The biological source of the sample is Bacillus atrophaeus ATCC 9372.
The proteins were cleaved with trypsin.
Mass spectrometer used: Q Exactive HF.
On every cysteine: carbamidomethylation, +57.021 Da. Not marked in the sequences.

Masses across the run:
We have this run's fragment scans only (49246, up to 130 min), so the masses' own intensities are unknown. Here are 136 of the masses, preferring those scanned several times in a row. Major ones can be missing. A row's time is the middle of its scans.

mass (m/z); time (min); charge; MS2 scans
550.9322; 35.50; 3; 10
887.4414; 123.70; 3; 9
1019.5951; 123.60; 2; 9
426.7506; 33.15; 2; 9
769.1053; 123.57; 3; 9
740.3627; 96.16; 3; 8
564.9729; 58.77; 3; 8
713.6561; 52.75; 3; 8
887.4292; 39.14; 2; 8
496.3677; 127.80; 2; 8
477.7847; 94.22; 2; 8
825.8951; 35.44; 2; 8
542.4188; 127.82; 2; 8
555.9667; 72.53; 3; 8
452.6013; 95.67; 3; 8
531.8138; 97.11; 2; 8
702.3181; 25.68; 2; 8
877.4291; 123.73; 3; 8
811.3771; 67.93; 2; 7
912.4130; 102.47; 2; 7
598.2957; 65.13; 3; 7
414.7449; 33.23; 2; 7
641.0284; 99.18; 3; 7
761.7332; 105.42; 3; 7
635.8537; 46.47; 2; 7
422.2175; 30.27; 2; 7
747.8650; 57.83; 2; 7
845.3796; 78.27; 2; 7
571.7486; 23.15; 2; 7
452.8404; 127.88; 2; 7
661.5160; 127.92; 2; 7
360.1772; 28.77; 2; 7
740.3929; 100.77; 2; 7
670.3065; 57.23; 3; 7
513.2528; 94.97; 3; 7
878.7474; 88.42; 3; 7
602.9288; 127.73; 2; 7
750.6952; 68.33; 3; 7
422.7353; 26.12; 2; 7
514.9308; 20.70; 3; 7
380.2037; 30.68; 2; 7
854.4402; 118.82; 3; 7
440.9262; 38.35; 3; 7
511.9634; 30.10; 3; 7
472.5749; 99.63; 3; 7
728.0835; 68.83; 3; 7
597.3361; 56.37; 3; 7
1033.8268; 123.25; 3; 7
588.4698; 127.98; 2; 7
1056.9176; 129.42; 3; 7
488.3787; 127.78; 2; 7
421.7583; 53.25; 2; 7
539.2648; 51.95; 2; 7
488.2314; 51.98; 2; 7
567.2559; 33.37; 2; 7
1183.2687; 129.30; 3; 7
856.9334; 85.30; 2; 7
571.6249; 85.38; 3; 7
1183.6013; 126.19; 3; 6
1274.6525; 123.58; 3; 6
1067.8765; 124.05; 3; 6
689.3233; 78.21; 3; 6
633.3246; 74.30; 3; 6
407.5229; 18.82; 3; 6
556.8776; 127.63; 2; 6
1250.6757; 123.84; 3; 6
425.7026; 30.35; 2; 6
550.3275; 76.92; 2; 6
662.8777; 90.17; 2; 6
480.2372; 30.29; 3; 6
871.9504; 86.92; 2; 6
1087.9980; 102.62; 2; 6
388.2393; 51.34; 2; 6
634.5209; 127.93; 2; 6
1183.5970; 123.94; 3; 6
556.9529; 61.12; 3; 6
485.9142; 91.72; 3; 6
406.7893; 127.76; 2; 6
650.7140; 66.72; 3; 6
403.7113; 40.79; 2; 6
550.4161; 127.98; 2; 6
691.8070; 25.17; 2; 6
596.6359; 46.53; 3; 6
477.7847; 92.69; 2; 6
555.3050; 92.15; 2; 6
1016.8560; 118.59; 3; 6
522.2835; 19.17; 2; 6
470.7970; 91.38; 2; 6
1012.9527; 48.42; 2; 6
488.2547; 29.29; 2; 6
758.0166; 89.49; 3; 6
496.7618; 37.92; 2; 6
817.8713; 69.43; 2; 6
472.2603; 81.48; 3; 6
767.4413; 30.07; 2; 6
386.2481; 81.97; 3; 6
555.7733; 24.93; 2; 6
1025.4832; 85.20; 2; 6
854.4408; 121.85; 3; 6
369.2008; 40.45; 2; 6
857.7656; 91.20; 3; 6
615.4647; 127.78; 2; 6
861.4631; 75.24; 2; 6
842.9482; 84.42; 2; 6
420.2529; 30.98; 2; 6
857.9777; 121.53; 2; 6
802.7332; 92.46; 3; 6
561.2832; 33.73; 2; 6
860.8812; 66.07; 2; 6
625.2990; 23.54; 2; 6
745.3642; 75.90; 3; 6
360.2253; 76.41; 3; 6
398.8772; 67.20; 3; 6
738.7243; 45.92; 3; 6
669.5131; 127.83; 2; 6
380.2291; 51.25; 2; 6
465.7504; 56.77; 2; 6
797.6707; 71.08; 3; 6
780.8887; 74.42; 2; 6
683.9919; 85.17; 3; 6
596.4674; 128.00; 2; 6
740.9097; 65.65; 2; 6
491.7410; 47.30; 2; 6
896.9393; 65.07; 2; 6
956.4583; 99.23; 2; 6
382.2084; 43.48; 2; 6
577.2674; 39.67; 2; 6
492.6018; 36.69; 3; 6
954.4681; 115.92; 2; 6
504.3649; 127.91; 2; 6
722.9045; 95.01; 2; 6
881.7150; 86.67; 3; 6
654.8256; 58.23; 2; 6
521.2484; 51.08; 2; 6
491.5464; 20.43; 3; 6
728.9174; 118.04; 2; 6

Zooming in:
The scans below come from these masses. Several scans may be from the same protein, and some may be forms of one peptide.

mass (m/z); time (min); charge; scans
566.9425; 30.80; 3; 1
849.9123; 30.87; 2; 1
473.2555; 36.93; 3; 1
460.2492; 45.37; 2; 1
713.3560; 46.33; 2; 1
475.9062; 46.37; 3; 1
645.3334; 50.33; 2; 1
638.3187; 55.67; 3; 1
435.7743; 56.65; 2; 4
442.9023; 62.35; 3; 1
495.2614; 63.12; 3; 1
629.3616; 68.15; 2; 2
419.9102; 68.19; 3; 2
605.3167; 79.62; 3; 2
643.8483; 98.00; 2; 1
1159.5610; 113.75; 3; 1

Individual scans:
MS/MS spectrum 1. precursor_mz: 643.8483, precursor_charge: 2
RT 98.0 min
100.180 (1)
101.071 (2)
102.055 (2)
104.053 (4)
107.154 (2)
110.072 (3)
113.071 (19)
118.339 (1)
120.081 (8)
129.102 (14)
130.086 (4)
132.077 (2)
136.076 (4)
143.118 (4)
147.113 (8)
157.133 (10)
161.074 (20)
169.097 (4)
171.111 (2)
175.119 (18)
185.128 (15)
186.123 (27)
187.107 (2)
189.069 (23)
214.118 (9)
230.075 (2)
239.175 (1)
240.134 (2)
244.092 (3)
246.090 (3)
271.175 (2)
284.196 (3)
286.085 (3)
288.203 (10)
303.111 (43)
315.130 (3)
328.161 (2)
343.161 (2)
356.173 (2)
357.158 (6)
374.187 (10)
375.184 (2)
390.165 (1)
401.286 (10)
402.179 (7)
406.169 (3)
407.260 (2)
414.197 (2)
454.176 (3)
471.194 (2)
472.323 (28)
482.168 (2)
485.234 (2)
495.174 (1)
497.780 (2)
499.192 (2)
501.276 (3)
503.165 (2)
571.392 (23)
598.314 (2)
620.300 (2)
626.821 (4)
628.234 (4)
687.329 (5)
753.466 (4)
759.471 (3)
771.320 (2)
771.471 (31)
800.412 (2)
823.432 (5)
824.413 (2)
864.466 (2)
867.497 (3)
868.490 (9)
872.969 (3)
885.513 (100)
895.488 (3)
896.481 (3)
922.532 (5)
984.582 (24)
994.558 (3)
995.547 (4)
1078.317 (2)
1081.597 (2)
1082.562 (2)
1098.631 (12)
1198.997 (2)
Proposed peptide: GMNVNEAVALIR [secure]
Explained peaks: [(102.055, "Imm-E"), (104.053, "Imm-M"), (143.118, "int. AV-CO"), (157.133, "int. AL-CO"), (161.074, "a2"), (171.111, "int. AV"), (175.119, "y1"), (185.128, "int. AL"), (186.123, "int. NV-CO"), (189.069, "b2"), (214.118, "int. NV"), (244.092, "int. NE"), (246.090, "int. MN"), (271.175, "y2-NH3"), (284.196, "int. VAL"), (286.085, "b3-NH3"), (288.203, "y2"), (303.111, "b3"), (315.130, "int. NEA"), (328.161, "int. NVN"), (343.161, "int. VNE"), (374.187, "a4"), (401.286, "y3"), (402.179, "b4"), (414.197, "int. VNEA"), (472.323, "y4"), (499.192, "b5-NH3"), (571.392, "y5"), (628.234, "b6-NH3"), (753.466, "y7-H2O"), (771.471, "y7"), (867.497, "y8-H2O"), (868.490, "y8-NH3"), (885.513, "y8"), (984.582, "y9"), (1081.597, "y10-NH3"), (1098.631, "y10")]

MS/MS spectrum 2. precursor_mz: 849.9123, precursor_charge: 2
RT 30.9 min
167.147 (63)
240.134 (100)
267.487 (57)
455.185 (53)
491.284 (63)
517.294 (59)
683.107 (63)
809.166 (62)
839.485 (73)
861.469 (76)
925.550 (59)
Proposed peptide: GTVQTAKEYDDGSTVK [uncertain]
Explained peaks: [(240.134, "b3-H2O"), (491.284, "y5")]

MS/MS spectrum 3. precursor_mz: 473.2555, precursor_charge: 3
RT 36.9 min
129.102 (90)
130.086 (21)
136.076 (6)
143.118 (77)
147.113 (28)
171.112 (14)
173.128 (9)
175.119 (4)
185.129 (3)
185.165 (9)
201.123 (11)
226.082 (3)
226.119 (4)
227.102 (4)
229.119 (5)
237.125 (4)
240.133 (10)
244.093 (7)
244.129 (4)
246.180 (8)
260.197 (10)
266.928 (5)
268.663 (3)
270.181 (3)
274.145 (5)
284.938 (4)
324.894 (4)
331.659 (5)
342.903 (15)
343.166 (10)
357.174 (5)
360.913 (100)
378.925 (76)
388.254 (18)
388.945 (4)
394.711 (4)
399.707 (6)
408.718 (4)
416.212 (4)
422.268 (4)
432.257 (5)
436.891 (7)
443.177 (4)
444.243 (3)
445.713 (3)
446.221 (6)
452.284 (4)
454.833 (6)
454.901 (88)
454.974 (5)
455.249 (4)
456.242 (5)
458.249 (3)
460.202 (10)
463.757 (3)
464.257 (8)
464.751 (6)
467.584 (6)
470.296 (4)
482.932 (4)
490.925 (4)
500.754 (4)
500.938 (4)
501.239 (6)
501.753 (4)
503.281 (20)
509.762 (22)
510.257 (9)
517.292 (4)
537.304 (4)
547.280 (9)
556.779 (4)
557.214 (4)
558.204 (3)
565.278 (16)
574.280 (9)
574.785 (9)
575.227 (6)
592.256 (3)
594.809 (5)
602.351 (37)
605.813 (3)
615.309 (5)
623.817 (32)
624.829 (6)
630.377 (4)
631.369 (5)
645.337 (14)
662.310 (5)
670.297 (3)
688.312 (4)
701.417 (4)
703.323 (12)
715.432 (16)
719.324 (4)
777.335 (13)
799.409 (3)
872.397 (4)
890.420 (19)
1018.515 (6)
Proposed peptide: KTDDDKLVDGAIK [secure]
Explained peaks: [(129.102, "y1-H2O"), (130.086, "y1-NH3"), (147.113, "y1"), (244.093, "int. DGA"), (260.197, "y2"), (357.174, "int. DGAI"), (388.254, "y4"), (399.707, "b7-H2O++"), (422.268, "y8++"), (443.177, "b4-NH3"), (458.249, "b8++"), (460.202, "b4"), (467.584, "prec-NH3+++"), (503.281, "y5"), (557.214, "b5-H2O"), (558.204, "b5-NH3"), (575.227, "b5"), (594.809, "y11++"), (602.351, "y6"), (645.337, "y12++"), (703.323, "b6"), (715.432, "y7")]
Apparently also in the isolation window: GIVEKLDDDREK, charge 3, m/z 472.91; its peaks: b2 171.112, b3 270.181, y3 432.257, y4 547.280, y5 662.310, y6 777.335, y7 890.420, y8 1018.515

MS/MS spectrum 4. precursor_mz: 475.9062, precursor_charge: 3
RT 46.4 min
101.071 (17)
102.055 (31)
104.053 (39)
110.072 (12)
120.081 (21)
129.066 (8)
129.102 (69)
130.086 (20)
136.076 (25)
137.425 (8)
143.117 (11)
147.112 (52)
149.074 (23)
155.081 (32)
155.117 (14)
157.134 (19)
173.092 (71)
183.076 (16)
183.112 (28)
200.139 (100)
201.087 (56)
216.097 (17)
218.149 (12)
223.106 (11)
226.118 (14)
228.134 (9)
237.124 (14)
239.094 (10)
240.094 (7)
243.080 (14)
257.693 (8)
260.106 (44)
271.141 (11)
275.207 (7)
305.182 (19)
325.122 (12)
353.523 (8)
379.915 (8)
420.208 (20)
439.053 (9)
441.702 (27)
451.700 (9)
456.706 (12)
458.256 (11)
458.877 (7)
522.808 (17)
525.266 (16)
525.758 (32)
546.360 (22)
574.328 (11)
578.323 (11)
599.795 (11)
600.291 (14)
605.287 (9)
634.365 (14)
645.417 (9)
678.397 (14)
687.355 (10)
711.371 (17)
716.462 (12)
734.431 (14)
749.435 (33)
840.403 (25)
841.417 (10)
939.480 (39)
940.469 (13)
Proposed peptide: NIMQVEYKDGTK [secure]
Explained peaks: [(101.071, "Imm-Q"), (102.055, "Imm-E"), (104.053, "Imm-M"), (129.102, "y1-H2O"), (130.086, "y1-NH3"), (136.076, "Imm-Y"), (147.112, "y1"), (200.139, "a2"), (228.134, "b2"), (305.182, "y3"), (420.208, "y4"), (525.266, "y9-H2O++"), (525.758, "y9-NH3++"), (599.795, "y10++"), (711.371, "y6"), (840.403, "y7"), (939.480, "y8")]

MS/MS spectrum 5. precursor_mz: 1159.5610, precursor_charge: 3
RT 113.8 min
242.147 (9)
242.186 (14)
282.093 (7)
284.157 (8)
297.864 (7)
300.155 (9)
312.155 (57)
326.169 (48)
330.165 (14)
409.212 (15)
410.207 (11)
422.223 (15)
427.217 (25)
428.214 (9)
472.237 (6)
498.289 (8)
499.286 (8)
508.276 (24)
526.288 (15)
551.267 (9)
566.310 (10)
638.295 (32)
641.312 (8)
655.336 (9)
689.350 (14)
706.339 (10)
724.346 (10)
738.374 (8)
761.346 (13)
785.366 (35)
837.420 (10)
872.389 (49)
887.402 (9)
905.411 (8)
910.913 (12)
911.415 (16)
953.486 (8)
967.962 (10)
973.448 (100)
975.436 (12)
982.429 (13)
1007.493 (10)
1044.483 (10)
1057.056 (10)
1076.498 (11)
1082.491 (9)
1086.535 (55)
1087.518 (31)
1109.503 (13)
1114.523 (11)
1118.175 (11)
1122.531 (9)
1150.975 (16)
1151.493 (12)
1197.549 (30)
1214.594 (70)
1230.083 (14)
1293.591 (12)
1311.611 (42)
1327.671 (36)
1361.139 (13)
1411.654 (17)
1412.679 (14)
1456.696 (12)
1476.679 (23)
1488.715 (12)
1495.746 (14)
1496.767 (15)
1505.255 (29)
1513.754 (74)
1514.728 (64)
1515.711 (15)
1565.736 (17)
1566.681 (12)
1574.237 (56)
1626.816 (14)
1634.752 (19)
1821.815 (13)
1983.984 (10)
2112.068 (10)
Proposed peptide: DTIPVETVYSEMKENNIGEIQITSFSESTSK [secure]
Explained peaks: [(242.147, "int. IQ"), (300.155, "int. IGE"), (312.155, "b3-H2O"), (326.169, "int. PVE"), (330.165, "b3"), (409.212, "b4-H2O"), (422.223, "y4"), (427.217, "b4"), (428.214, "int. GEIQ"), (498.289, "a5"), (508.276, "b5-H2O"), (526.288, "b5"), (551.267, "y5"), (638.295, "y6"), (655.336, "b6"), (689.350, "int. PVETVY"), (738.374, "b7-H2O"), (785.366, "y7"), (837.420, "b8-H2O"), (872.389, "y8"), (973.448, "y9"), (1086.535, "y10"), (1087.518, "b10-H2O"), (1197.549, "y11-NH3"), (1214.594, "y11"), (1230.083, "y22++"), (1311.611, "y23++"), (1327.671, "y12"), (1361.139, "y24++"), (1411.654, "y25++"), (1456.696, "y13"), (1476.679, "b13-NH3"), (1495.746, "y14-H2O"), (1513.754, "y14"), (1565.736, "y28-NH3++"), (1574.237, "y28++"), (1626.816, "y15"), (1983.984, "y18"), (2112.068, "y19")]

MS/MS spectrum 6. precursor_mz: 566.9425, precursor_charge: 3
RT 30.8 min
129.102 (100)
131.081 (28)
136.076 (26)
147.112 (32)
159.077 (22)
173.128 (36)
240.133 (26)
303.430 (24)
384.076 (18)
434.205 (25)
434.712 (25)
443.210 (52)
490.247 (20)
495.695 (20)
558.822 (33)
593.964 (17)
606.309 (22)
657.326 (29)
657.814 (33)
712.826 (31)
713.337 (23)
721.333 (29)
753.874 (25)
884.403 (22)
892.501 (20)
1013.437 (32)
Proposed peptide: GTVQTAKEYDDGSTVK [probable]
Explained peaks: [(129.102, "y1-H2O"), (131.081, "a2"), (136.076, "Imm-Y"), (147.112, "y1"), (159.077, "b2"), (240.133, "b3-H2O"), (606.309, "y6"), (657.326, "y12++"), (712.826, "y13-NH3++"), (721.333, "y7"), (884.403, "y8"), (1013.437, "y9")]

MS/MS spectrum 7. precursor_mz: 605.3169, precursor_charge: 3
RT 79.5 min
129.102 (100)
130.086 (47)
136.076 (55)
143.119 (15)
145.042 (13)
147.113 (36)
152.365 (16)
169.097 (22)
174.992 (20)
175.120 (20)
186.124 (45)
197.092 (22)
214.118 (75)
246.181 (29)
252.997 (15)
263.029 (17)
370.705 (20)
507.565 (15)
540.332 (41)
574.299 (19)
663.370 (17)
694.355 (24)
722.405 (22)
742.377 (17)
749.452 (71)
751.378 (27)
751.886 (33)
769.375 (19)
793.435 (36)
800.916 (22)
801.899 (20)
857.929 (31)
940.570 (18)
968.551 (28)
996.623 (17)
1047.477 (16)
Proposed peptide: VNVNSTYDKAFETVVK [secure]
Explained peaks: [(129.102, "y1-H2O"), (130.086, "y1-NH3"), (136.076, "Imm-Y"), (147.113, "y1"), (186.124, "a2"), (197.092, "b2-NH3"), (214.118, "b2"), (246.181, "y2"), (694.355, "y12++"), (722.405, "y6"), (742.377, "y13-H2O++"), (751.378, "y13++"), (751.886, "y13++ iso1"), (793.435, "y7"), (800.916, "y14++"), (857.929, "y15++")]

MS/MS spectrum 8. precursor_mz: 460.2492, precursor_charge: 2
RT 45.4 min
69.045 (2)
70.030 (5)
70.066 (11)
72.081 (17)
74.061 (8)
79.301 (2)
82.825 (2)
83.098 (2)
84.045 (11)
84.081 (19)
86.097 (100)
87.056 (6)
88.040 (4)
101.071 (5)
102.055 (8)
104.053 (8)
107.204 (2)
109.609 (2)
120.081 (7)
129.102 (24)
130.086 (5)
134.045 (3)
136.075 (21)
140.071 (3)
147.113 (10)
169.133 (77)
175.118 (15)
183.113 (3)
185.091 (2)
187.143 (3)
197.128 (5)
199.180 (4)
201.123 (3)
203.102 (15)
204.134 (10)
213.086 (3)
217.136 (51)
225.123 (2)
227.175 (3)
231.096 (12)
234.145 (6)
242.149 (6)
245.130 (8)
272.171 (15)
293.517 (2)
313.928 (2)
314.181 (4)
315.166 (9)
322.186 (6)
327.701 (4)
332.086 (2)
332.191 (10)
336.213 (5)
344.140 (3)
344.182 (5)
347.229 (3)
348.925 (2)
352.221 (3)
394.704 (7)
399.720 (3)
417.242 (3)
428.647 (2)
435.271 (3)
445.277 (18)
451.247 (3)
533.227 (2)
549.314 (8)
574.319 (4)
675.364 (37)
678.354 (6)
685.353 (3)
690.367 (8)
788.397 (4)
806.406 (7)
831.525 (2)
Proposed peptide: LMTELQGK [secure]
Explained peaks: [(74.061, "Imm-T"), (84.045, "Imm-E-H2O"), (84.081, "Imm-K-NH3"), (86.097, "Imm-L/I"), (101.071, "Imm-Q"), (102.055, "Imm-E"), (104.053, "Imm-M"), (129.102, "y1-H2O"), (130.086, "y1-NH3"), (147.113, "y1"), (203.102, "int. TE-CO"), (204.134, "y2"), (213.086, "int. TE-H2O"), (217.136, "a2"), (231.096, "int. TE"), (242.149, "int. LQ"), (245.130, "b2"), (314.181, "y3-H2O"), (315.166, "y3-NH3"), (332.191, "y3"), (344.182, "int. TEL"), (394.704, "y7-H2O++"), (445.277, "y4"), (451.247, "prec-H2O++"), (574.319, "y5"), (675.364, "y6"), (788.397, "y7-H2O"), (806.406, "y7")]

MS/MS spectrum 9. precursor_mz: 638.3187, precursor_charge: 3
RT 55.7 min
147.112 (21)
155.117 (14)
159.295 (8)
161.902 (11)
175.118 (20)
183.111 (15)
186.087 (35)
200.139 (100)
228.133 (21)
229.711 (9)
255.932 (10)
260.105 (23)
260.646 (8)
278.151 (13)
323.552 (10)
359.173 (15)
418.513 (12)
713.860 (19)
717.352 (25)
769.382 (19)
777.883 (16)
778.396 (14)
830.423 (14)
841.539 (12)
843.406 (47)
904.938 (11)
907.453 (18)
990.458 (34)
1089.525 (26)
Compared with scan 4, the neutral mass is about 487.24 Da heavier. Recurring here: scan 4's b2 and y1. Moved by the same mass, divided by the ion's charge: scan 4's y4 to 907.453 (y8 here), y10++ to 843.406 (y14++ here).
Proposed peptide: NIMQVEYKDGTKEVMK [probable]
Explained peaks: [(147.112, "y1"), (200.139, "a2"), (228.133, "b2"), (260.105, "int. MQ"), (278.151, "y2"), (359.173, "b3"), (713.860, "y12++"), (769.382, "y13-NH3++"), (777.883, "y13++"), (843.406, "y14++"), (907.453, "y8")]

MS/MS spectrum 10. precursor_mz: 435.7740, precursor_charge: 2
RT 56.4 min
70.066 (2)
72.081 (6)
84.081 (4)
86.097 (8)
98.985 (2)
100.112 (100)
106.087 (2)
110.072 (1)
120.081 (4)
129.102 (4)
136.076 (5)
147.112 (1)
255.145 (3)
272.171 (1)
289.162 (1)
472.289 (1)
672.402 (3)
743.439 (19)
Proposed peptide: KGITPQVK [outside chance]
Explained peaks: [(70.066, "Imm-P"), (72.081, "Imm-V"), (84.081, "Imm-K-NH3"), (86.097, "Imm-L/I"), (129.102, "y1-H2O"), (147.112, "y1")]

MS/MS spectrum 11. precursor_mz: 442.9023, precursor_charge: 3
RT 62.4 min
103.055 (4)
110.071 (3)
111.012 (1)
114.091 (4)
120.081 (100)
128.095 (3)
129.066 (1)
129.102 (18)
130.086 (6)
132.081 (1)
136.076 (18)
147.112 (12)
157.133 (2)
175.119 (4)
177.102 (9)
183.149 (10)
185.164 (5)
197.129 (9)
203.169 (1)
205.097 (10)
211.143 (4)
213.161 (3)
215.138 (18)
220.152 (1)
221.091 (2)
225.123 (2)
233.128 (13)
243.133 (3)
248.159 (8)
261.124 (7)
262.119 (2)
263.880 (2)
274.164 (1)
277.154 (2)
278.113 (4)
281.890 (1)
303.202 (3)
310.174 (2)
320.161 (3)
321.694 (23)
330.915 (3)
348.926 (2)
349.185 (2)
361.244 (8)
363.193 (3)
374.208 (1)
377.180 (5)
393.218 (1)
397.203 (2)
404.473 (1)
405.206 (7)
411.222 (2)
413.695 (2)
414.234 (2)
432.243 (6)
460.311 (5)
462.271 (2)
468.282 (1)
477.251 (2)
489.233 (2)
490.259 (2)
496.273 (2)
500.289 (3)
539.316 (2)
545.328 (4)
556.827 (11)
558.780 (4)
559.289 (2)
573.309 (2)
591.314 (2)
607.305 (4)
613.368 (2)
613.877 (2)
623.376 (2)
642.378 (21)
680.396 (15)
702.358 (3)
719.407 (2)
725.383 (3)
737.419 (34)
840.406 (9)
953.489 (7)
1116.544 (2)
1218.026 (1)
Proposed peptide: LPYLDADKTYK [secure]
Explained peaks: [(129.102, "y1-H2O"), (130.086, "y1-NH3"), (136.076, "Imm-Y"), (147.112, "y1"), (183.149, "a2"), (211.143, "b2"), (310.174, "y2"), (363.193, "y6++"), (374.208, "b3"), (405.206, "y10+++"), (411.222, "y3"), (477.251, "y8++"), (539.316, "y4"), (558.780, "y9++"), (607.305, "y10++"), (725.383, "y6"), (840.406, "y7"), (953.489, "y8"), (1116.544, "y9")]
Apparently also in the isolation window: FGGYVLTK, charge 2, m/z 442.75; its peaks: b2 205.097, y2 248.159, b3 262.119, y3 361.244, y4 460.311, y5 623.376, y6 680.396, y7 737.419

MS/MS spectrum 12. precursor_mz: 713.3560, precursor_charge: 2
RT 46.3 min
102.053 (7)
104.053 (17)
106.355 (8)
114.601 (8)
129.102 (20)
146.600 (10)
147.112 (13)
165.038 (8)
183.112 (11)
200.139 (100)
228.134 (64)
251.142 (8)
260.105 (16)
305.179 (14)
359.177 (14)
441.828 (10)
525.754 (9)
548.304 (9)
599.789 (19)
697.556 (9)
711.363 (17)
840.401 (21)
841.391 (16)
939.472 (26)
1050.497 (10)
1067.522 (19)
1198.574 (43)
The same neutral mass as scan 4, in a different charge state and at about the same time. The peaks in common include scan 4's b2, y1, y3, y6, y7, y8 and y10++.
Proposed peptide: NIMQVEYKDGTK [secure]
Explained peaks: [(102.053, "Imm-E"), (104.053, "Imm-M"), (129.102, "y1-H2O"), (147.112, "y1"), (200.139, "a2"), (228.134, "b2"), (260.105, "int. MQ"), (305.179, "y3"), (359.177, "b3"), (525.754, "y9-NH3++"), (548.304, "y5"), (599.789, "y10++"), (711.363, "y6"), (840.401, "y7"), (939.472, "y8"), (1050.497, "y9-NH3"), (1067.522, "y9"), (1198.574, "y10")]

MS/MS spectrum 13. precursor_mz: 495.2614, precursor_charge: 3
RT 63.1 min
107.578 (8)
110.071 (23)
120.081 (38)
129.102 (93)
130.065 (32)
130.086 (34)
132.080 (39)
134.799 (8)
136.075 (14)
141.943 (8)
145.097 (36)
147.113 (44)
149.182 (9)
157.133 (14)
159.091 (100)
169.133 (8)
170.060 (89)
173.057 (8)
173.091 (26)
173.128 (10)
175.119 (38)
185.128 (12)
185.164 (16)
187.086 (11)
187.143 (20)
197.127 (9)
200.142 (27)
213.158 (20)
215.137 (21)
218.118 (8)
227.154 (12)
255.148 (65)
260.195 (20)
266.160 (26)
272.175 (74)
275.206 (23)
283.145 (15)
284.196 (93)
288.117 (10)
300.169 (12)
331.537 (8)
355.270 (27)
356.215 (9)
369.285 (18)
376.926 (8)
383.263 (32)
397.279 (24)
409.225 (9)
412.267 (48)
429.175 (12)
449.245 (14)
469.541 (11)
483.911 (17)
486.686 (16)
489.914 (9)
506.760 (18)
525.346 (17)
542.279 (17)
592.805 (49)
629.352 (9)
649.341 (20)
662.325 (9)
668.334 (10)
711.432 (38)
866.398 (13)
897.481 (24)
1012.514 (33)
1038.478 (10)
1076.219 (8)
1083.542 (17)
Proposed peptide: WLTADGEWIHKK [secure]
Explained peaks: [(110.071, "Imm-H"), (129.102, "y1-H2O"), (130.086, "y1-NH3"), (147.113, "y1"), (159.091, "Imm-W"), (272.175, "a2"), (275.206, "y2"), (288.117, "int. TAD"), (300.169, "b2"), (356.215, "y5++"), (412.267, "y3"), (449.245, "y7++"), (506.760, "y8++"), (525.346, "y4"), (542.279, "y9++"), (592.805, "y10++"), (649.341, "y11++"), (711.432, "y5"), (897.481, "y7"), (1012.514, "y8"), (1083.542, "y9")]

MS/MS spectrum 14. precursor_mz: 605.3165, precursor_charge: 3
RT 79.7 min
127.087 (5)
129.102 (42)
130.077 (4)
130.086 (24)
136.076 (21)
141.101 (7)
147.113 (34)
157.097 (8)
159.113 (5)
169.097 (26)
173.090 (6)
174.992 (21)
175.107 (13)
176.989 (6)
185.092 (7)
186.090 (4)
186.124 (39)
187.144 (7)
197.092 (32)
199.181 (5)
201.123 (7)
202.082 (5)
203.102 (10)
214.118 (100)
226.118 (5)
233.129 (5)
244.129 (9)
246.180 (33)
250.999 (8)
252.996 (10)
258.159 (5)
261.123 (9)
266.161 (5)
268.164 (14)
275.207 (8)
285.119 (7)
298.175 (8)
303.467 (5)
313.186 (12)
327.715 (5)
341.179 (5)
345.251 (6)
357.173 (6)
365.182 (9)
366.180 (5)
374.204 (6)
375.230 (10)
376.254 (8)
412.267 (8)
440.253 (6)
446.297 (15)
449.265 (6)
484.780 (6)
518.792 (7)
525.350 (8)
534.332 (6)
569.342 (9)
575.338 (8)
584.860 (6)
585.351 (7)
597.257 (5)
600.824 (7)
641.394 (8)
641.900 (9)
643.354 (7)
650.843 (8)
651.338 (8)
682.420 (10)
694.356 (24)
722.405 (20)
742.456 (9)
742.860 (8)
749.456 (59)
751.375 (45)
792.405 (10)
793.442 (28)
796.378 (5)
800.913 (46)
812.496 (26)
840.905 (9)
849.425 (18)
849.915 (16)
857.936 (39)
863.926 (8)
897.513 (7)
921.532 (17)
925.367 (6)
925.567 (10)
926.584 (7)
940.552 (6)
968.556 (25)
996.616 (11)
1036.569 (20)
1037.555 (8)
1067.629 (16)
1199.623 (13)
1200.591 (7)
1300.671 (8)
The same precursor as scan 7 and at about the same time. Shared peaks include that scan's y1, y2, y6, y7, y12++, y13++, y14++ and y15++.
Proposed peptide: VNVNSTYDKAFETVVK [secure]
Explained peaks: [(129.102, "y1-H2O"), (130.086, "y1-NH3"), (136.076, "Imm-Y"), (147.113, "y1"), (186.124, "a2"), (197.092, "b2-NH3"), (201.123, "int. TV"), (202.082, "int. NS"), (214.118, "b2"), (244.129, "int. DK"), (246.180, "y2"), (313.186, "b3"), (345.251, "y3"), (446.297, "y4"), (518.792, "y9++"), (575.338, "y5"), (650.843, "y11++"), (694.356, "y12++"), (722.405, "y6"), (742.860, "y13-NH3++"), (751.375, "y13++"), (792.405, "y14-NH3++"), (793.442, "y7"), (800.913, "y14++"), (849.425, "y15-NH3++"), (857.936, "y15++"), (921.532, "y8"), (1036.569, "y9"), (1199.623, "y10"), (1300.671, "y11")]

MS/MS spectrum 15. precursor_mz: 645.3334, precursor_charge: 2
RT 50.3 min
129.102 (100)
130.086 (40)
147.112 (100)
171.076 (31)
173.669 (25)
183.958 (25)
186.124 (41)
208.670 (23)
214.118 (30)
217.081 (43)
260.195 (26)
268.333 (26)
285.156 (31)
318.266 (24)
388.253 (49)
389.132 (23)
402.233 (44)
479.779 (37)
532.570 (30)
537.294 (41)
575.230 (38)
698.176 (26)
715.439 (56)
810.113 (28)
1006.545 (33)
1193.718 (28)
Against scan 3, this peptide measures about 128.09 Da lighter. Shared peaks include that scan's y1, y2, y4 and y7. Moved by the same mass: scan 3's b6 to 575.230 (b5 here).
Proposed peptide: TDDDKLVDGAIK [secure]
Explained peaks: [(129.102, "y1-H2O"), (130.086, "y1-NH3"), (147.112, "y1"), (217.081, "b2"), (260.195, "y2"), (388.253, "y4"), (479.779, "y9++"), (537.294, "y10++"), (575.230, "b5"), (715.439, "y7")]

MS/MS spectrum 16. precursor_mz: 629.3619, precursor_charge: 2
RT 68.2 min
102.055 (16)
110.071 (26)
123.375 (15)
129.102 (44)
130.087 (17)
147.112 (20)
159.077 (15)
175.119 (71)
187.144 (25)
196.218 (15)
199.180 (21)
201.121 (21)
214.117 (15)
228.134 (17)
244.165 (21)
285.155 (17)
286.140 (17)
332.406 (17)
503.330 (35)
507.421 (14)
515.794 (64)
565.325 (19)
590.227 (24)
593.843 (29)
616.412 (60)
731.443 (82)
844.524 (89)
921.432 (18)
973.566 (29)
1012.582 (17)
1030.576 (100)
Proposed peptide: AGVGEIDLSIKR [secure]
Explained peaks: [(102.055, "Imm-E"), (175.119, "y1"), (201.121, "int. LS"), (214.117, "int. GVG"), (228.134, "b3"), (285.155, "b4"), (286.140, "int. VGE"), (503.330, "y4"), (515.794, "y9++"), (565.325, "y10++"), (593.843, "y11++"), (616.412, "y5"), (731.443, "y6"), (844.524, "y7"), (973.566, "y8"), (1012.582, "y9-H2O"), (1030.576, "y9")]

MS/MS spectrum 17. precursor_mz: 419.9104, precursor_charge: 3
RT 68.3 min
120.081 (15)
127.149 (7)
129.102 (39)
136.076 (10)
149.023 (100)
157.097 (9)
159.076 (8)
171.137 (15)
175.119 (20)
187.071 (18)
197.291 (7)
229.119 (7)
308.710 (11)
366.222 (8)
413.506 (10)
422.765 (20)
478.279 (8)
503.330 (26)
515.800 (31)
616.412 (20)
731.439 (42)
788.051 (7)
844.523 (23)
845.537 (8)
The same neutral mass as scan 16, at another charge and at about the same time. The peaks in common include scan 16's y1, y4, y5, y6, y7 and y9++.
Proposed peptide: AGVGEIDLSIKR [secure]
Explained peaks: [(129.102, "int. GV-CO"), (157.097, "int. GV"), (159.076, "int. GE-CO"), (175.119, "y1"), (187.071, "int. GE"), (229.119, "int. ID"), (308.710, "y5++"), (366.222, "y6++"), (422.765, "y7++"), (478.279, "y8-H2O++"), (503.330, "y4"), (515.800, "y9++"), (616.412, "y5"), (731.439, "y6"), (844.523, "y7")]

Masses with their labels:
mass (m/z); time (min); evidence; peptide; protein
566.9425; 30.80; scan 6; GTVQTAKEYDDGSTVK; Carboxy-terminal processing protease (A0ABM5LXJ9)
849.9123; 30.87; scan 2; GTVQTAKEYDDGSTVK (uncertain); Carboxy-terminal processing protease (A0ABM5LXJ9), if the peptide is right
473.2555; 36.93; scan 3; KTDDDKLVDGAIK; Carboxy-terminal processing protease (A0ABM5LXJ9)
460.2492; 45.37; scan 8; LMTELQGK; Carboxy-terminal processing protease (A0ABM5LXJ9)
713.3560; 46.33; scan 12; NIMQVEYKDGTK; Carboxy-terminal processing protease (A0ABM5LXJ9)
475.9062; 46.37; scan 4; NIMQVEYKDGTK; Carboxy-terminal processing protease (A0ABM5LXJ9)
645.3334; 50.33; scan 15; TDDDKLVDGAIK; Carboxy-terminal processing protease (A0ABM5LXJ9)
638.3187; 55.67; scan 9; NIMQVEYKDGTKEVMK; Carboxy-terminal processing protease (A0ABM5LXJ9)
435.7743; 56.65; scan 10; KGITPQVK (only a guess); Carboxy-terminal processing protease (A0ABM5LXJ9), if the peptide is right
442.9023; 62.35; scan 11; LPYLDADKTYK; Carboxy-terminal processing protease (A0ABM5LXJ9)
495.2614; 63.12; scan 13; WLTADGEWIHKK; Carboxy-terminal processing protease (A0ABM5LXJ9)
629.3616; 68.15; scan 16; AGVGEIDLSIKR; Carboxy-terminal processing protease (A0ABM5LXJ9)
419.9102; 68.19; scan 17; AGVGEIDLSIKR; Carboxy-terminal processing protease (A0ABM5LXJ9)
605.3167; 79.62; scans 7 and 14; VNVNSTYDKAFETVVK; Carboxy-terminal processing protease (A0ABM5LXJ9)
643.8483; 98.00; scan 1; GMNVNEAVALIR; Carboxy-terminal processing protease (A0ABM5LXJ9)
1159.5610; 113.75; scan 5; DTIPVETVYSEMKENNIGEIQITSFSESTSK; Carboxy-terminal processing protease (A0ABM5LXJ9)

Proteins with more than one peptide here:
- Scans 1, 3, 4, 5, 6, 7, 8, 9, 11, 12, 13, 14, 15, 16 and 17: 12 peptides of Carboxy-terminal processing protease (BATR1942_08490, A0ABM5LXJ9). These scans cover residues 61-73, 149-160, 174-216, 261-276, 323-338, 344-355, 371-381, 403-418 and 440-447 of its 466 residues. Scans 2 and 10 may belong here too.